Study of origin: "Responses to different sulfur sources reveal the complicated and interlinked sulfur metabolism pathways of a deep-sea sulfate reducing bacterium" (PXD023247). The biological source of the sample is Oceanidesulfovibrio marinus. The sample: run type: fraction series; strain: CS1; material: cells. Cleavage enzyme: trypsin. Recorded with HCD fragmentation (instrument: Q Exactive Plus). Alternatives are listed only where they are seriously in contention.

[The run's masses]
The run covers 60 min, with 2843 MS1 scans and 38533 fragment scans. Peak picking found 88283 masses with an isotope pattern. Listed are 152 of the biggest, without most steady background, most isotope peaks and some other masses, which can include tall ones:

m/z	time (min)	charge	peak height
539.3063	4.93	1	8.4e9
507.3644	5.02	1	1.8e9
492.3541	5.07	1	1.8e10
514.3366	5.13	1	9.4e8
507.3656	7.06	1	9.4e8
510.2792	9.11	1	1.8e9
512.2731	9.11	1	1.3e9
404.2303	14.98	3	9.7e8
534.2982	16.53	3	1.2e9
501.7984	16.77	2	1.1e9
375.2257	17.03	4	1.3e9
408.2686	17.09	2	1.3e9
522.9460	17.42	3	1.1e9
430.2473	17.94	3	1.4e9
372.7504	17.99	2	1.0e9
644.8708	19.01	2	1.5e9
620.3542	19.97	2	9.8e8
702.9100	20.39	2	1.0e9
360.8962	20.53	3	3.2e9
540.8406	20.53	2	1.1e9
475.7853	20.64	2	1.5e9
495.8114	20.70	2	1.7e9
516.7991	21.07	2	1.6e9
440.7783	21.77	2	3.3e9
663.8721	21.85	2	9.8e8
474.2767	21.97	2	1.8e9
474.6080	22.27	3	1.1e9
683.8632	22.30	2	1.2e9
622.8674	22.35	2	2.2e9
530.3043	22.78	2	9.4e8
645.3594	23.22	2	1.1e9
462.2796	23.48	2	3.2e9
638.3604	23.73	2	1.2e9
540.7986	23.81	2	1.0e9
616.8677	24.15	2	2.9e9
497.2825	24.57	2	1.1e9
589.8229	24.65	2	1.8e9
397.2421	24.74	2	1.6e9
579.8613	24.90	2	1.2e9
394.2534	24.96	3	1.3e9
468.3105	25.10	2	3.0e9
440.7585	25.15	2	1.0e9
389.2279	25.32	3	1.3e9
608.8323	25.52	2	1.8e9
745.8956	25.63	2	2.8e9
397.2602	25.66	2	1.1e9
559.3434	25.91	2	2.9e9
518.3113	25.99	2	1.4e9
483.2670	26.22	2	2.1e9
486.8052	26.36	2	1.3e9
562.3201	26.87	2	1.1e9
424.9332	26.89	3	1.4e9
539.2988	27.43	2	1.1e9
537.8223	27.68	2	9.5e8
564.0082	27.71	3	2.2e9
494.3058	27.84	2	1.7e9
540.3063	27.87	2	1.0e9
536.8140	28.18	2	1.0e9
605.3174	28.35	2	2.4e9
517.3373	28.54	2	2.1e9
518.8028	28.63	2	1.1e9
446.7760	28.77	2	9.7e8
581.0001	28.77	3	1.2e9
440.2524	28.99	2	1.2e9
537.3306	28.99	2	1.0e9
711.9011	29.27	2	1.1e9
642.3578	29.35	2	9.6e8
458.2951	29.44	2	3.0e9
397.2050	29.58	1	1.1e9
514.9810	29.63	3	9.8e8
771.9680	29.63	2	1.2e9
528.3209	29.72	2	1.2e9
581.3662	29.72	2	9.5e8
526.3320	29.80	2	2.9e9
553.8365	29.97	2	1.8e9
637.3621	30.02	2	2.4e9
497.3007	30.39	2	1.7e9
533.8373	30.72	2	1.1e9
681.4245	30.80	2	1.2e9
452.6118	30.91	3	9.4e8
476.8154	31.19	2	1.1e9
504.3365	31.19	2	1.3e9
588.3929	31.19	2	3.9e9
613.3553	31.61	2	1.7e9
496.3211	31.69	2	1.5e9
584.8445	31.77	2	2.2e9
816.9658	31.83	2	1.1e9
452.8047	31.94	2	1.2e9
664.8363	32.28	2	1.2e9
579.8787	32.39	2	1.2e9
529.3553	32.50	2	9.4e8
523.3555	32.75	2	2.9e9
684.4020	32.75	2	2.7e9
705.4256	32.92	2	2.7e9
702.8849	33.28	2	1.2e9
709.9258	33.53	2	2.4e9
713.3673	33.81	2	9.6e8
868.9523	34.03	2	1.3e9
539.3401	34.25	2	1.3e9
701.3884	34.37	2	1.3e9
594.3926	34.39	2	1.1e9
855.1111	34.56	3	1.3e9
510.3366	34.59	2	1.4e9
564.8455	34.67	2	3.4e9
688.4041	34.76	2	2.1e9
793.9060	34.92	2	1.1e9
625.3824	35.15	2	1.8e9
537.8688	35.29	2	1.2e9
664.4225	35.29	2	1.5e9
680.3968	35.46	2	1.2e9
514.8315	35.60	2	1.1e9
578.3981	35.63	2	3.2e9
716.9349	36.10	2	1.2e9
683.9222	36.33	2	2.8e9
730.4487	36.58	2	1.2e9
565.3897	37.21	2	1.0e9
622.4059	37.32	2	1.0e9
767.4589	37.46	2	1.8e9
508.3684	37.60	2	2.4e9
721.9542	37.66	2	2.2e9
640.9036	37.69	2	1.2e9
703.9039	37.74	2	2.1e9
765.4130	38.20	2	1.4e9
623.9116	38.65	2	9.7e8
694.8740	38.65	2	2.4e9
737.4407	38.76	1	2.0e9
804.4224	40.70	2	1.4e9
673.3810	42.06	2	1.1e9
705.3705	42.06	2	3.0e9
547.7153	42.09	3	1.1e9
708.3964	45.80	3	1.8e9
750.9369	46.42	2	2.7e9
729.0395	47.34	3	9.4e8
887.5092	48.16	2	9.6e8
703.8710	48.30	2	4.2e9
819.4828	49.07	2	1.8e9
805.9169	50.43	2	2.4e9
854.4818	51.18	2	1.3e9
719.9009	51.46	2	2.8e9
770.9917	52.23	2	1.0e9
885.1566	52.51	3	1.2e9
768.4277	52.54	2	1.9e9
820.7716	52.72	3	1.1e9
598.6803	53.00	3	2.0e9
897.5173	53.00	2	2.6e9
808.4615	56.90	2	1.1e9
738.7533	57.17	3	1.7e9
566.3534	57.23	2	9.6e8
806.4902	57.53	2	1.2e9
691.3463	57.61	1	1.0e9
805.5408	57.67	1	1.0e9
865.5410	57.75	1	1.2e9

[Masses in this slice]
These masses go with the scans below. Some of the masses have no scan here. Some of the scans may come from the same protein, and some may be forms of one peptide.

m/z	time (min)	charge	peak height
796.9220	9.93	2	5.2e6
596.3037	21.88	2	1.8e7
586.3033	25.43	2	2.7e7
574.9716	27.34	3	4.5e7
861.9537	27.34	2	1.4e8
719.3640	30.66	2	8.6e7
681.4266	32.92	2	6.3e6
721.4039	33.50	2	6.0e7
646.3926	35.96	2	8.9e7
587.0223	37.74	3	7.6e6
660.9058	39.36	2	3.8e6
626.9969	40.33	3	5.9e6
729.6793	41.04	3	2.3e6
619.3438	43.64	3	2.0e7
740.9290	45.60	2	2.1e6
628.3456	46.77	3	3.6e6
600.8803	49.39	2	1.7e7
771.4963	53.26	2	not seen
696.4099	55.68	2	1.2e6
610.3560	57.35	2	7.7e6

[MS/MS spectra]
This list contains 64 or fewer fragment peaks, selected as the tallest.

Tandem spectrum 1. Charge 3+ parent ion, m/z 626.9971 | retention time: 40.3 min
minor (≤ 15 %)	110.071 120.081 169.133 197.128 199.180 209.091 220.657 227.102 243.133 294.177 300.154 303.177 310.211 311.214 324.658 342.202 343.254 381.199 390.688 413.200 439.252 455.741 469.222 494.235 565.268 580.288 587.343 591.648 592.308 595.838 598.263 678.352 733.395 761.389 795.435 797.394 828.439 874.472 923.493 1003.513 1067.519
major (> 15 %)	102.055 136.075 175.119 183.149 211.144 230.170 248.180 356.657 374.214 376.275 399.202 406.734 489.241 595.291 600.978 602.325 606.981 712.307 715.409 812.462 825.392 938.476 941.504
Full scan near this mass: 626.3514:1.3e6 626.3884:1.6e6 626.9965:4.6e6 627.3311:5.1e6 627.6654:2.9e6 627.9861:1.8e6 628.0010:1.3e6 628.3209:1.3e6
Leading candidate: M(+15.99)LAHENLIEPLLDAGAR
P(correct): 80%
Runners-up: MLAH(+15.99)ENLIEPLLDAGAR, 15%
These differ only in where the modification sits.
Interpreted peaks for the first candidate:
812.462  y8
374.214  y4
825.392  b7
602.325  y6
489.241  y5
183.149  int. PL-CO
406.734  y8^2
712.307  b6
211.144  int. PL
941.504  y9
715.409  y7
175.119  y1
102.055  imm(E)
356.657  b6^2
938.476  b8
413.200  b7^2
1067.519  b9
110.071  imm(H)
797.394  a7
923.493  y9-H2O
761.389  b7-CH4SO
303.177  y3
598.263  b5
469.222  b4
197.128  b2-CH4SO
243.133  int. IE
494.235  int. HENL
874.472  b8-CH4SO
439.252  int. PLLD
795.435  y8-NH3
209.091  int. EP-H2O
227.102  int. EP
300.154  int. LDA
1003.513  b9-CH4SO
342.202  int. LLD

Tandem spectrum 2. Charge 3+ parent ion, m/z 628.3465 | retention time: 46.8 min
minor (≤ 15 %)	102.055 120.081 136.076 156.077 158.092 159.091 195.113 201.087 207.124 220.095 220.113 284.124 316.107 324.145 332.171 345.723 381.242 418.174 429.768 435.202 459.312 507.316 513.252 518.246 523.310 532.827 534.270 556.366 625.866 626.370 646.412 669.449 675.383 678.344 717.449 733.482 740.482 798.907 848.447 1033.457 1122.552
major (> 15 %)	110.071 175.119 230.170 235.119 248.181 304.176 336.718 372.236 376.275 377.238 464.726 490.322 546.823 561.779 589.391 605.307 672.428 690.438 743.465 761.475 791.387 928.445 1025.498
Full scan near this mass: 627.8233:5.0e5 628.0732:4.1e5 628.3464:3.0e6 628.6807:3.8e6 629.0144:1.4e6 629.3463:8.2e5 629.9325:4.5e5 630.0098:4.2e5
Leading candidate: (+229.16)-FIVTAPPHWAVMER
P(correct): 99%
Interpreted peaks:
761.475  b5
791.387  y6
561.779  y9^2
690.438  b4
1025.498  y8
605.307  y5
110.071  imm(H)
464.726  y7^2
672.428  b4-H2O
175.119  y1
490.322  b2
743.465  b5-H2O
589.391  b3
928.445  y7
230.170  cleaved tag
546.823  b8^2
377.238  b1
235.119  int. PH
534.270  y4
513.252  y8^2
1122.552  y9
159.091  imm(W)
120.081  imm(F)
207.124  int. PH-CO
733.482  a5
675.383  b10^2
435.202  y3
324.145  int. HW
195.113  int. PP
158.092  y1-NH3
418.174  y3-NH3
332.171  int. PPH
102.055  imm(E)

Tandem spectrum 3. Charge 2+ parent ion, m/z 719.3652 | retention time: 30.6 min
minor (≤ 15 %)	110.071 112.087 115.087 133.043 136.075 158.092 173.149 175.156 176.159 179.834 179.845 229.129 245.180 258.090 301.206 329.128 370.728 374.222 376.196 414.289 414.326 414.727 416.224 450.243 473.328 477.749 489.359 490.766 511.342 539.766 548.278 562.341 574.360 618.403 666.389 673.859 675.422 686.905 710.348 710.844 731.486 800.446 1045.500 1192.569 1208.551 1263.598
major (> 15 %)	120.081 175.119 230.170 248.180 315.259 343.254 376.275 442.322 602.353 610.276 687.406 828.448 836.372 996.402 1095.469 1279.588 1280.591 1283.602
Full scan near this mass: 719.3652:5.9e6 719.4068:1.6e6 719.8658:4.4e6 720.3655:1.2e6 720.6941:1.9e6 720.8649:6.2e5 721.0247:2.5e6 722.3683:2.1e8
Leading candidate: (+229.16)-IVC(+57.02)PEC(+57.02)GFAR
P(correct): 99%
Interpreted peaks:
230.170  cleaved tag
343.254  b1
1095.469  y9
175.119  y1
315.259  a1
442.322  b2
602.353  b3
996.402  y8
836.372  y7
610.276  y5
120.081  imm(F)
828.448  b5
1045.500  b7
229.129  y2-NH3
158.092  y1-NH3
133.043  imm(C(cam))
710.844  prec-NH3^2
1263.598  b9
1192.569  b8
574.360  a3
112.087  imm(R-NH3)
258.090  int. C(+57.02)P
376.196  y3-NH3
450.243  y4
414.326  a2

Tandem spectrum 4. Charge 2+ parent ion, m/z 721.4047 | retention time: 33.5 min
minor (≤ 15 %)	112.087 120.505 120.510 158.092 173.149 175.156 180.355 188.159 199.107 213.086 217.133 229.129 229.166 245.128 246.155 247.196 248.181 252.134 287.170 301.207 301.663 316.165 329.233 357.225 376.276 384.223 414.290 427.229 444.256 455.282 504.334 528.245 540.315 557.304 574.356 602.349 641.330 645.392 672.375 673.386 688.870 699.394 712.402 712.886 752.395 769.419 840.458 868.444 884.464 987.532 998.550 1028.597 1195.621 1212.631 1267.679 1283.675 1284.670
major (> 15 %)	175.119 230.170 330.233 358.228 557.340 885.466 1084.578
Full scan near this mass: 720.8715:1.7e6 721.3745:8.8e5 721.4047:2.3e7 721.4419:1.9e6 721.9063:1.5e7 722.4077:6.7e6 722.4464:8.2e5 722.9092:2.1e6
Leading candidate: (+229.16)-QPFAPDIPTAR
P(correct): 99%
Interpreted peaks:
358.228  b1
557.340  y5
1084.578  y10
885.466  b6
230.170  cleaved tag
330.233  a1
175.119  y1
673.386  b4
444.256  y4
769.419  y7
427.229  y4-NH3
998.550  b7
602.349  b3
712.886  prec-NH3^2
316.165  int. PFA
840.458  y8
528.245  int. PFAPD
245.128  int. PF
645.392  a4
712.402  prec-H2O^2
213.086  int. PD
987.532  y9
229.129  y2-NH3
540.315  y5-NH3
641.330  int. PFAPDI
112.087  imm(R-NH3)
158.092  y1-NH3
574.356  a3
1267.679  b10
246.155  y2
217.133  int. PF-CO
455.282  b2
752.395  y7-NH3
868.444  b6-NH3
199.107  int. PT

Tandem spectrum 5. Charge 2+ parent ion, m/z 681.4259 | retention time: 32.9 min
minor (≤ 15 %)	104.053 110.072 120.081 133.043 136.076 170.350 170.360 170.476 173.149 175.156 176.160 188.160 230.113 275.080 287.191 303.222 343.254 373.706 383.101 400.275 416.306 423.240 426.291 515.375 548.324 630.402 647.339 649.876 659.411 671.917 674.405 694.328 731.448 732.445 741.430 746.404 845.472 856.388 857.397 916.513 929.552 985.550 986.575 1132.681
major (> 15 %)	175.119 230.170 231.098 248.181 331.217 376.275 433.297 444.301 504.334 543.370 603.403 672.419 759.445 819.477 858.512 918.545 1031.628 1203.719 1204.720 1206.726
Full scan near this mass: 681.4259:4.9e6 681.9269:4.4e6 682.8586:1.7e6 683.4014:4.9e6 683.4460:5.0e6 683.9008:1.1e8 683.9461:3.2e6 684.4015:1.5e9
Leading candidate: (+229.16)-TLVSEVAGK(+229.16)
P(correct): 99%
Interpreted peaks:
230.170  cleaved tag
543.370  b3
819.477  y6
444.301  b2
331.217  b1
433.297  y2
672.419  prec-H2O^2
504.334  y3
376.275  y1
759.445  b5
603.403  y4
858.512  b6
918.545  y7
1031.628  y8
929.552  b7
630.402  b4
732.445  y5
303.222  a1
515.375  a3
416.306  a2
986.575  b8
731.448  a5
741.430  b5-H2O
426.291  b2-H2O

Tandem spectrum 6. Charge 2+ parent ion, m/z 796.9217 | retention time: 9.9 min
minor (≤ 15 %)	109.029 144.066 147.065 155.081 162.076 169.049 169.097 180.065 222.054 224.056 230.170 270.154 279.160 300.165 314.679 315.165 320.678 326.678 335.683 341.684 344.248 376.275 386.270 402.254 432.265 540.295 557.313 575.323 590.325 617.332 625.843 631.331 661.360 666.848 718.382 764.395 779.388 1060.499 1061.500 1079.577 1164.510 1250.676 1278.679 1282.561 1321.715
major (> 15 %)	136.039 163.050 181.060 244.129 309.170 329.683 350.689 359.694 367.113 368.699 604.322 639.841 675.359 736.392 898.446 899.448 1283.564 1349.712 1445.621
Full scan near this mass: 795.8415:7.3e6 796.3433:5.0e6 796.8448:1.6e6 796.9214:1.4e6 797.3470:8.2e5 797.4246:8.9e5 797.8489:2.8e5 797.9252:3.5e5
Leading candidate: (+229.16)-RPAPEGGGQQAAPGA
P(correct): 70%
Interpreted peaks:
244.129  y3
675.359  b12^2
639.841  b11^2
604.322  b10^2
1349.712  b12
1321.715  a12
315.165  y4
386.270  b1
1278.679  b11
230.170  cleaved tag
1250.676  a11
631.331  b11-NH3^2
540.295  b9^2
1079.577  b9
666.848  b12-NH3^2

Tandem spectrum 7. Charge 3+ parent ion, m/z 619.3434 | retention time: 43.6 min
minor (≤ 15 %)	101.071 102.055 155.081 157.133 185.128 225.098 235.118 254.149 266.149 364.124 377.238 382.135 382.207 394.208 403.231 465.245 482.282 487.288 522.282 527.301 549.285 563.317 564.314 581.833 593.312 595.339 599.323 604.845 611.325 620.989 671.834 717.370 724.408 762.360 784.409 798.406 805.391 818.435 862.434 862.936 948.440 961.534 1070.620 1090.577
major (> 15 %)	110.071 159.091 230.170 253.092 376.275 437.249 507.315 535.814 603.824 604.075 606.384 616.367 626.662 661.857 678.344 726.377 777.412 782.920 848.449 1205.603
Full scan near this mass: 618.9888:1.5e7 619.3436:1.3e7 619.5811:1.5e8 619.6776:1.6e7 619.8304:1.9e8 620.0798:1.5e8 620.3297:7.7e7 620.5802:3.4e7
Leading candidate: (+229.16)-AEYPDITIIEHAVR
P(correct): 90%
Interpreted peaks:
110.071  imm(H)
230.170  cleaved tag
805.391  b5
724.408  y6
593.312  b3
102.055  imm(E)
611.325  y5
482.282  y4

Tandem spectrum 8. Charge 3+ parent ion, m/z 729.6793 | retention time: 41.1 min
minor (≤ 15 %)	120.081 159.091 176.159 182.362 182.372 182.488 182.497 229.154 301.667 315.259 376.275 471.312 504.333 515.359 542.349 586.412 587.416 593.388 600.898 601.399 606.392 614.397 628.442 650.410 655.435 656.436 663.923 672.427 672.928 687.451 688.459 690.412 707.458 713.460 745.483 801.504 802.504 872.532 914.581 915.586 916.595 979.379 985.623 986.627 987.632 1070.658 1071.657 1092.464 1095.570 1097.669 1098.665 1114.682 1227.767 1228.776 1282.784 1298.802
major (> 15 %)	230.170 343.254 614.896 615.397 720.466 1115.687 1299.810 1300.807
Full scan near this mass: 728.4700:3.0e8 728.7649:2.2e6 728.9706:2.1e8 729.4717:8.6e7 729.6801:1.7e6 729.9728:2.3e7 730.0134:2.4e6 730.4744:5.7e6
Leading candidate: (+229.16)-C(+57.02)EDC(+57.02)GQIFEEWQK(+229.16)
P(correct): 45%
Interpreted peaks:
230.170  cleaved tag
376.275  y1
504.333  y2
120.081  imm(F)
979.379  b6
690.412  y3
159.091  imm(W)
1092.464  b7
1095.570  y6

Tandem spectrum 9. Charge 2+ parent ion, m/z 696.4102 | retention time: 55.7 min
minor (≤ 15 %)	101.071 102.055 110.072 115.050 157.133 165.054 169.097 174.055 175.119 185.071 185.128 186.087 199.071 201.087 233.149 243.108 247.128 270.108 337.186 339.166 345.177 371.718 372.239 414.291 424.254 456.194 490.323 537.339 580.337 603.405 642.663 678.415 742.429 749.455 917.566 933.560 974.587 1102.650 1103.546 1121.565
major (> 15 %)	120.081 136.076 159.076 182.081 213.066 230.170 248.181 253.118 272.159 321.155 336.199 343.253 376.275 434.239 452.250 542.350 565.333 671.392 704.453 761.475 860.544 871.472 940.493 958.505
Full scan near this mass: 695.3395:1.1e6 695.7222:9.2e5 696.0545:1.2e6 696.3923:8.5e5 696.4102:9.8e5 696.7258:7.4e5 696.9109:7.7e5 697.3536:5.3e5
Leading candidate: (+229.16)-IFLTGVGGQGTL
P(correct): 99%
Interpreted peaks:
761.475  b5
860.544  b6
230.170  cleaved tag
120.081  imm(F)
272.159  y3-H2O
704.453  b4
343.253  b1
603.405  b3
917.566  b7
490.323  b2
974.587  b8
233.149  y2
101.071  imm(Q)
1102.650  b9

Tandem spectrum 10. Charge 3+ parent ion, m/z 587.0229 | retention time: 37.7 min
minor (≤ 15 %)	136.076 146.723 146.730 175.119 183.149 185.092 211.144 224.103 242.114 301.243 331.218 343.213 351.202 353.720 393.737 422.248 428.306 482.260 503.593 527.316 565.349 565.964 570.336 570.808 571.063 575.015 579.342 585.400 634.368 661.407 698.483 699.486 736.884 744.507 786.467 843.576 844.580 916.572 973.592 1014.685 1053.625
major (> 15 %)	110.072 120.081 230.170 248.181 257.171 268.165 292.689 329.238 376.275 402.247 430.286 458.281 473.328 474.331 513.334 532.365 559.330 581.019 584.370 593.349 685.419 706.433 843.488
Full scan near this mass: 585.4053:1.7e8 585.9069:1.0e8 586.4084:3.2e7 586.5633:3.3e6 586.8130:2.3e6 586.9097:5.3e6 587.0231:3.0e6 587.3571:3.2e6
Leading candidate: (+229.16)-TVYLPLGTTAHK(+229.16)
P(correct): 99%
Interpreted peaks:
706.433  b4
376.275  y1
230.170  cleaved tag
513.334  y2
257.171  y2^2
593.349  b3
110.072  imm(H)
584.370  y3
292.689  y3^2
268.165  int. PLG
581.019  prec-H2O^3
685.419  y4
430.286  b2
843.488  y6
527.316  y8^2
422.248  y6^2
343.213  y4^2
183.149  int. LP-CO
136.076  imm(Y)
916.572  b6
393.737  y5^2
973.592  b7
211.144  int. LP
1053.625  y8
331.218  b1
786.467  y5
565.349  a3

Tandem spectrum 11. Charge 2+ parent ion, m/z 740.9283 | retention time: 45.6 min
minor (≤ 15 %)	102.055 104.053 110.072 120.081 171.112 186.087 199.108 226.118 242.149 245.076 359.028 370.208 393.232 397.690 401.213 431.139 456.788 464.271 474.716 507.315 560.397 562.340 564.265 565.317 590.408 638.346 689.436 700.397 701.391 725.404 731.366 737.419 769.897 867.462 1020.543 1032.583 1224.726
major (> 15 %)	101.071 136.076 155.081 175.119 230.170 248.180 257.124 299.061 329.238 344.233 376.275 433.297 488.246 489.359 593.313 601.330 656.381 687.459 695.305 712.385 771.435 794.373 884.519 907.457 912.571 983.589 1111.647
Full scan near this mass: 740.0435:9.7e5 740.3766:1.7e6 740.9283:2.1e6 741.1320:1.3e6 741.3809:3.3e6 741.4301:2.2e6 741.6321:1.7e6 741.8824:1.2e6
Leading candidate: AGQLQVLAVLSPER
P(correct): 99%
Interpreted peaks:
884.519  y8
257.124  b3
771.435  y7
101.071  a2
175.119  y1
983.589  y9
1111.647  y10
488.246  y4
601.330  y5
700.397  y6
370.208  b4
102.055  imm(E)
401.213  y3
1224.726  y11

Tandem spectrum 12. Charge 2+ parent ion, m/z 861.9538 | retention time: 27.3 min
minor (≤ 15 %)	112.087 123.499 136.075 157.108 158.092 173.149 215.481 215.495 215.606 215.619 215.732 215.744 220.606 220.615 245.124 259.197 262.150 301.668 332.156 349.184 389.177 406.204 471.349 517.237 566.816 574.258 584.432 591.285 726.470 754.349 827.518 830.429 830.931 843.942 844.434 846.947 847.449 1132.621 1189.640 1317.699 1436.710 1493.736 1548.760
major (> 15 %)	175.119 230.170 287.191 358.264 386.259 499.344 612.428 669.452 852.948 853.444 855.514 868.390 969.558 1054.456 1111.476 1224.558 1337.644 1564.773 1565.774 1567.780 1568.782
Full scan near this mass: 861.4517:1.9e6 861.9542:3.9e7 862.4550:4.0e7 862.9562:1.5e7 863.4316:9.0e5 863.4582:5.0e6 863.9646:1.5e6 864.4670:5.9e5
Leading candidate: (+229.16)-GVILGGENYGQGSSR
P(correct): 99%
Interpreted peaks:
386.259  b2
499.344  b3
612.428  b4
1111.476  y11
1224.558  y12
230.170  cleaved tag
358.264  a2
853.444  prec-NH3^2
175.119  y1
287.191  b1
1337.644  y13
852.948  prec-H2O^2
855.514  b7
969.558  b8
868.390  y8
1054.456  y10
669.452  b5
471.349  a3
591.285  y6
1132.621  b9
406.204  y4
136.075  imm(Y)
245.124  y2-NH3
1317.699  b11
389.177  y4-NH3
584.432  a4
1189.640  b10
754.349  y7
574.258  y6-NH3
1436.710  y14
726.470  b6
158.092  y1-NH3
112.087  imm(R-NH3)
332.156  y3-NH3
517.237  y5-NH3
262.150  y2
259.197  a1
157.108  y1-H2O
827.518  a7
349.184  y3

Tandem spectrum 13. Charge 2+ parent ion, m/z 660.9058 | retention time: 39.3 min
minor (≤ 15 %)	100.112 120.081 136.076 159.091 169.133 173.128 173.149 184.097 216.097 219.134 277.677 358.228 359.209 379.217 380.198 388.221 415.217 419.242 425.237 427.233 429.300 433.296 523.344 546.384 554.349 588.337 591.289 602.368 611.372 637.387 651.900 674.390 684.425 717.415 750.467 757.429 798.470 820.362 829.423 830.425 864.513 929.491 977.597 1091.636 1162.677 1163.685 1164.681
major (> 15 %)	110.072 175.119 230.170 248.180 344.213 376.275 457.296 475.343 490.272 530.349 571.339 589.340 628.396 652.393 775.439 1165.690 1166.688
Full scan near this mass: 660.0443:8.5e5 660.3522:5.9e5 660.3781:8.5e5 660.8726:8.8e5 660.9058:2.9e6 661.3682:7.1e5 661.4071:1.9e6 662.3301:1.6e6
Leading candidate: (+229.16)-NLNINFK(+229.16)
P(correct): 99%
Interpreted peaks:
230.170  cleaved tag
376.275  y1
652.393  prec-NH3^2
344.213  b1
457.296  b2
571.339  b3
637.387  y3
523.344  y2
120.081  imm(F)
864.513  y5
798.470  b5
684.425  b4
750.467  y4
977.597  y6
651.900  prec-H2O^2
429.300  a2

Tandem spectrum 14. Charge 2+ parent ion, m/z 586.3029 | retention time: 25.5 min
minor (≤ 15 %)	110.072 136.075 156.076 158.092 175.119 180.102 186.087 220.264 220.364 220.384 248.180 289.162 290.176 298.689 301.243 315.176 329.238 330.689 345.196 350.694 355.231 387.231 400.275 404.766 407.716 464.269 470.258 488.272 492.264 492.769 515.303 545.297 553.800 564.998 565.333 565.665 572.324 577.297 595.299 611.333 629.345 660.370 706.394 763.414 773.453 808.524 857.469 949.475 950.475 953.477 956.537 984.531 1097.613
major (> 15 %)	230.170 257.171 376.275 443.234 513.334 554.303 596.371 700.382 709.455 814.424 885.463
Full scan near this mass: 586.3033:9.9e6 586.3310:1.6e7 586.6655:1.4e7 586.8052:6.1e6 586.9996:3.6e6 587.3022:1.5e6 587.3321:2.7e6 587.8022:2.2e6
Leading candidate: (+229.16)-DFLTSM(+15.99)GR
P(correct): 90%
Interpreted peaks:
554.303  prec-CH4SO^2
230.170  cleaved tag
175.119  y1
345.196  b1
158.092  y1-NH3
763.414  y7-CH4SO
315.176  y3-CH4SO
577.297  prec-H2O^2
464.269  a2
706.394  b4
492.264  b2
Likely co-fragmented peptide: (+229.16)-VADGGANAVLM(+15.99)HK(+229.16), 3+, precursor 586.33. Ions: y1 376.275, b2 400.275, y2 513.334, b3 515.303, b4 572.324, b5 629.345, y3 660.370, b6 700.382, y4 773.453, b7 814.424, b8 885.463, b9 984.531, b10 1097.613

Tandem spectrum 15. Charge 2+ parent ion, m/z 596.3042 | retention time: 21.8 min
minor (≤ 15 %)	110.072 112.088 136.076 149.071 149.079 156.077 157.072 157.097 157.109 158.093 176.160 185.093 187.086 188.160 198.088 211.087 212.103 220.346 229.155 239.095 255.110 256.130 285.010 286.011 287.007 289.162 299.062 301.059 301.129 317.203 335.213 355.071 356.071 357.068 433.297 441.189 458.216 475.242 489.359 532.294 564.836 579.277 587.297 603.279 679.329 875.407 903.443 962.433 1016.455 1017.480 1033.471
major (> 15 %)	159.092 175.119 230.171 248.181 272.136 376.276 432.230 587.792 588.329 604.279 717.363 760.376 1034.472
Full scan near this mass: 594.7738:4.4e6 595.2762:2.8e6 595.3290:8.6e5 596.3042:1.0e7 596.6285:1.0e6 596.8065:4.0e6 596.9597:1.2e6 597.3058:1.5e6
Leading candidate: (+229.16)-SDGDIWNR
P(correct): 99%
Interpreted peaks:
604.279  b4
588.329  y4
175.119  y1
230.171  cleaved tag
159.092  imm(W)
432.230  b2
717.363  b5
760.376  y6
587.792  prec-NH3^2
272.136  y2-NH3
587.297  prec-H2O^2
158.093  y1-NH3
903.443  b6
1017.480  b7
112.088  imm(R-NH3)
317.203  b1
289.162  y2
458.216  y3-NH3
475.242  y3
875.407  y7
157.109  y1-H2O
301.129  int. WN

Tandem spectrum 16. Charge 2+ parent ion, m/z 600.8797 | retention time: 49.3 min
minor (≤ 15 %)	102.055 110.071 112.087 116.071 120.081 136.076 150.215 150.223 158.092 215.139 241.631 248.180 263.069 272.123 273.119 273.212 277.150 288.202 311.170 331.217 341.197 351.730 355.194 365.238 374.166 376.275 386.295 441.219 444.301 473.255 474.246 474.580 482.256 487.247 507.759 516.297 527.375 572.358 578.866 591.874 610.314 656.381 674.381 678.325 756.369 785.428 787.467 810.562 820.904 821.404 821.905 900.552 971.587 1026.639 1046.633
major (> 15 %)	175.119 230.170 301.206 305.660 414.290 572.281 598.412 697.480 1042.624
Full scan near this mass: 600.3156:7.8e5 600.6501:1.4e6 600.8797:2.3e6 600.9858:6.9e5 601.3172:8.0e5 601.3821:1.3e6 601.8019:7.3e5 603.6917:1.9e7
Leading candidate: (+229.16)-AILAVLTDR
P(correct): 99%
Interpreted peaks:
175.119  y1
230.170  cleaved tag
697.480  b5
301.206  b1
598.412  b4
414.290  b2
1026.639  b8
527.375  b3
810.562  b6
787.467  y7
900.552  y8
158.092  y1-NH3
674.381  y6
374.166  y3-NH3
273.212  a1
273.119  y2-NH3
591.874  prec-H2O^2
112.087  imm(R-NH3)
386.295  a2
215.139  int. LT
487.247  y4-NH3

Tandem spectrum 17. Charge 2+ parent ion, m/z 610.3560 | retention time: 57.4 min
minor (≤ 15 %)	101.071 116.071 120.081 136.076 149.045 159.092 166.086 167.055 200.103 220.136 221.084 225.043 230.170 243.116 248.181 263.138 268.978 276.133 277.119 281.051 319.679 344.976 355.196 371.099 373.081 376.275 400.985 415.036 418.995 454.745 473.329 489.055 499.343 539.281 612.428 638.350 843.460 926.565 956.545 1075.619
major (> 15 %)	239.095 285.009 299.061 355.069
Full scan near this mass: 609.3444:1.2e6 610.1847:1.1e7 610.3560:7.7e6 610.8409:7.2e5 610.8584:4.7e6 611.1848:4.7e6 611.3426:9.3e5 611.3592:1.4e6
Leading candidate: (+229.16)-LVGLWQQF
P(correct): 75%
Interpreted peaks:
120.081  imm(F)
612.428  b4
159.092  imm(W)
230.170  cleaved tag
277.119  y2-NH3
276.133  y2-H2O
101.071  imm(Q)
166.086  y1
499.343  b3
926.565  b6

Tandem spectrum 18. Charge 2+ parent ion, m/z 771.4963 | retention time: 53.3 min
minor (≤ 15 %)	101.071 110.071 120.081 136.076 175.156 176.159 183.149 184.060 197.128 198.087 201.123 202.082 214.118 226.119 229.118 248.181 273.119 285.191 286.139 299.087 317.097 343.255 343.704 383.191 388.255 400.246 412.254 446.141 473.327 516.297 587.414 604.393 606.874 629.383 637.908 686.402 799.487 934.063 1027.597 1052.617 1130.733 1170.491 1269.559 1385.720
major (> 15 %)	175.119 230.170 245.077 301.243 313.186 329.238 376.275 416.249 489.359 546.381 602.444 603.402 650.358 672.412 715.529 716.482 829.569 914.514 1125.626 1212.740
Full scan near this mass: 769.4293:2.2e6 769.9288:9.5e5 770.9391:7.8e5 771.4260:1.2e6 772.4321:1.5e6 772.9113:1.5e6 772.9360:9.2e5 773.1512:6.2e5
Leading candidate: GGVVVSTILLGGLK(+229.16)
P(correct): 99%
Interpreted peaks:
230.170  cleaved tag
376.275  y1
489.359  y2
603.402  y4
829.569  y6
313.186  b4
716.482  y5
546.381  y3
214.118  b3
1130.733  y9
285.191  a4
412.254  b5

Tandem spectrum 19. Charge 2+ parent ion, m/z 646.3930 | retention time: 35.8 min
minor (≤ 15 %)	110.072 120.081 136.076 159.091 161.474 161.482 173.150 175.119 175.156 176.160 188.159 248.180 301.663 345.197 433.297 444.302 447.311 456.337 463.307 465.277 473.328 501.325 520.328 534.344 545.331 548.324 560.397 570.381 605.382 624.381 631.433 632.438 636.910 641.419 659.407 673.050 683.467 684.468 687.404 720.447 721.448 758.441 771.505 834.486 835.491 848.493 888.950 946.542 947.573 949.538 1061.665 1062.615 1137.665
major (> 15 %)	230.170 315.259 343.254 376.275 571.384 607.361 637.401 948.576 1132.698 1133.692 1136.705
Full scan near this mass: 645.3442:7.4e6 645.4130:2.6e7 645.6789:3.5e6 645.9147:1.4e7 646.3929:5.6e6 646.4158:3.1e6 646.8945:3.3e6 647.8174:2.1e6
Leading candidate: (+229.16)-LTGWATGK(+229.16)
P(correct): 99%
Interpreted peaks:
230.170  cleaved tag
343.254  b1
315.259  a1
376.275  y1
949.538  y7
433.297  y2
444.302  b2
605.382  y4
534.344  y3
687.404  b4
758.441  b5
659.407  a4
501.325  b3
473.328  a3
159.091  imm(W)
Likely co-fragmented peptide: (+229.16)-IINISGSK(+229.16), 2+, precursor 645.41. Ions: b2 456.337, y2 463.307, y3 520.328, b3 570.381, y4 607.361, b4 683.467, y5 720.447, y6 834.486, y7 947.573

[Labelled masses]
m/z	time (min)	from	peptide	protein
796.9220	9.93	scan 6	(+229.16)-RPAPEGGGQQAAPGA (uncertain)	Peptidase domain-containing ABC transporter (A0ABX6NBN7), if the peptide is right
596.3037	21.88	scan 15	(+229.16)-SDGDIWNR	Yip1 domain-containing protein (A0A6P1ZKS0)
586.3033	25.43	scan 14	(+229.16)-DFLTSM(+15.99)GR	Aconitate hydratase A (A0ABX6NHU3)
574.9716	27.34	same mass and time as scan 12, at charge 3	(+229.16)-GVILGGENYGQGSSR	Aconitate hydratase A (A0ABX6NHU3)
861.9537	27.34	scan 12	(+229.16)-GVILGGENYGQGSSR	Aconitate hydratase A (A0ABX6NHU3)
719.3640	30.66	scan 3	(+229.16)-IVC(+57.02)PEC(+57.02)GFAR	Yip1 domain-containing protein (A0A6P1ZKS0)
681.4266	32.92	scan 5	(+229.16)-TLVSEVAGK(+229.16)	Efflux transporter periplasmic adaptor subunit (A0A6P1ZK59)
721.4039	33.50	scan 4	(+229.16)-QPFAPDIPTAR	Tripartite tricarboxylate transporter substrate binding protein (A0A6P1ZAL9)
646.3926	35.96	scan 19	(+229.16)-LTGWATGK(+229.16)	Aconitate hydratase A (A0ABX6NHU3)
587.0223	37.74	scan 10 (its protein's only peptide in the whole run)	(+229.16)-TVYLPLGTTAHK(+229.16)	CoA-disulfide reductase (A0ABX6NE03) (rests on one peptide)
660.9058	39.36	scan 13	(+229.16)-NLNINFK(+229.16)	Peptidase domain-containing ABC transporter (A0ABX6NBN7)
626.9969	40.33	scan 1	M(+15.99)LAHENLIEPLLDAGAR (site uncertain)	Aconitate hydratase A (A0ABX6NHU3)
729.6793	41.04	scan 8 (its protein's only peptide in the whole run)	(+229.16)-C(+57.02)EDC(+57.02)GQIFEEWQK(+229.16) (only a guess)	Zinc ribbon domain-containing protein (A0A6P1ZN72), if the peptide is right (rests on one peptide)
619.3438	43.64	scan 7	(+229.16)-AEYPDITIIEHAVR	Indolepyruvate ferredoxin oxidoreductase (A0A6P1ZF46)
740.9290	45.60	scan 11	AGQLQVLAVLSPER	Tripartite tricarboxylate transporter substrate binding protein (A0A6P1ZAL9)
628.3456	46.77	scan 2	(+229.16)-FIVTAPPHWAVMER	Efflux transporter periplasmic adaptor subunit (A0A6P1ZK59)
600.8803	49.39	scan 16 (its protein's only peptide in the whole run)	(+229.16)-AILAVLTDR	DNA polymerase III subunit delta (A0ABX6NI58) (rests on one peptide)
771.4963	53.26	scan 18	GGVVVSTILLGGLK(+229.16)	Indolepyruvate ferredoxin oxidoreductase (A0A6P1ZF46)
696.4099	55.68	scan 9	(+229.16)-IFLTGVGGQGTL	Indolepyruvate ferredoxin oxidoreductase (A0A6P1ZF46)
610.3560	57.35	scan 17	(+229.16)-LVGLWQQF (uncertain)	Peptidase domain-containing ABC transporter (A0ABX6NBN7), if the peptide is right

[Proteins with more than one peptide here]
- Scans 1, 12, 14 and 19: 4 peptides of Aconitate hydratase A (E8L03_09675, A0ABX6NHU3). These scans cover residues 167-174, 234-241, 337-353 and 528-542 of its 649 residues.
- Scans 2 and 5: 2 peptides of Efflux transporter periplasmic adaptor subunit (DQK91_09760, A0A6P1ZK59). These scans cover residues 65-73 and 172-185 of its 350 residues.
- Scans 3 and 15: 2 peptides of Yip1 domain-containing protein (DQK91_00285, A0A6P1ZKS0). These scans cover residues 3-12 and 128-135 of its 371 residues.
- Scans 4 and 11: 2 peptides of Tripartite tricarboxylate transporter substrate binding protein (DQK91_20505, A0A6P1ZAL9). These scans cover residues 214-238 of its 318 residues.
- Scans 7, 9 and 18: 3 peptides of Indolepyruvate ferredoxin oxidoreductase (DQK91_13380, A0A6P1ZF46). These scans cover residues 6-17, 46-59 and 109-122 of its 199 residues.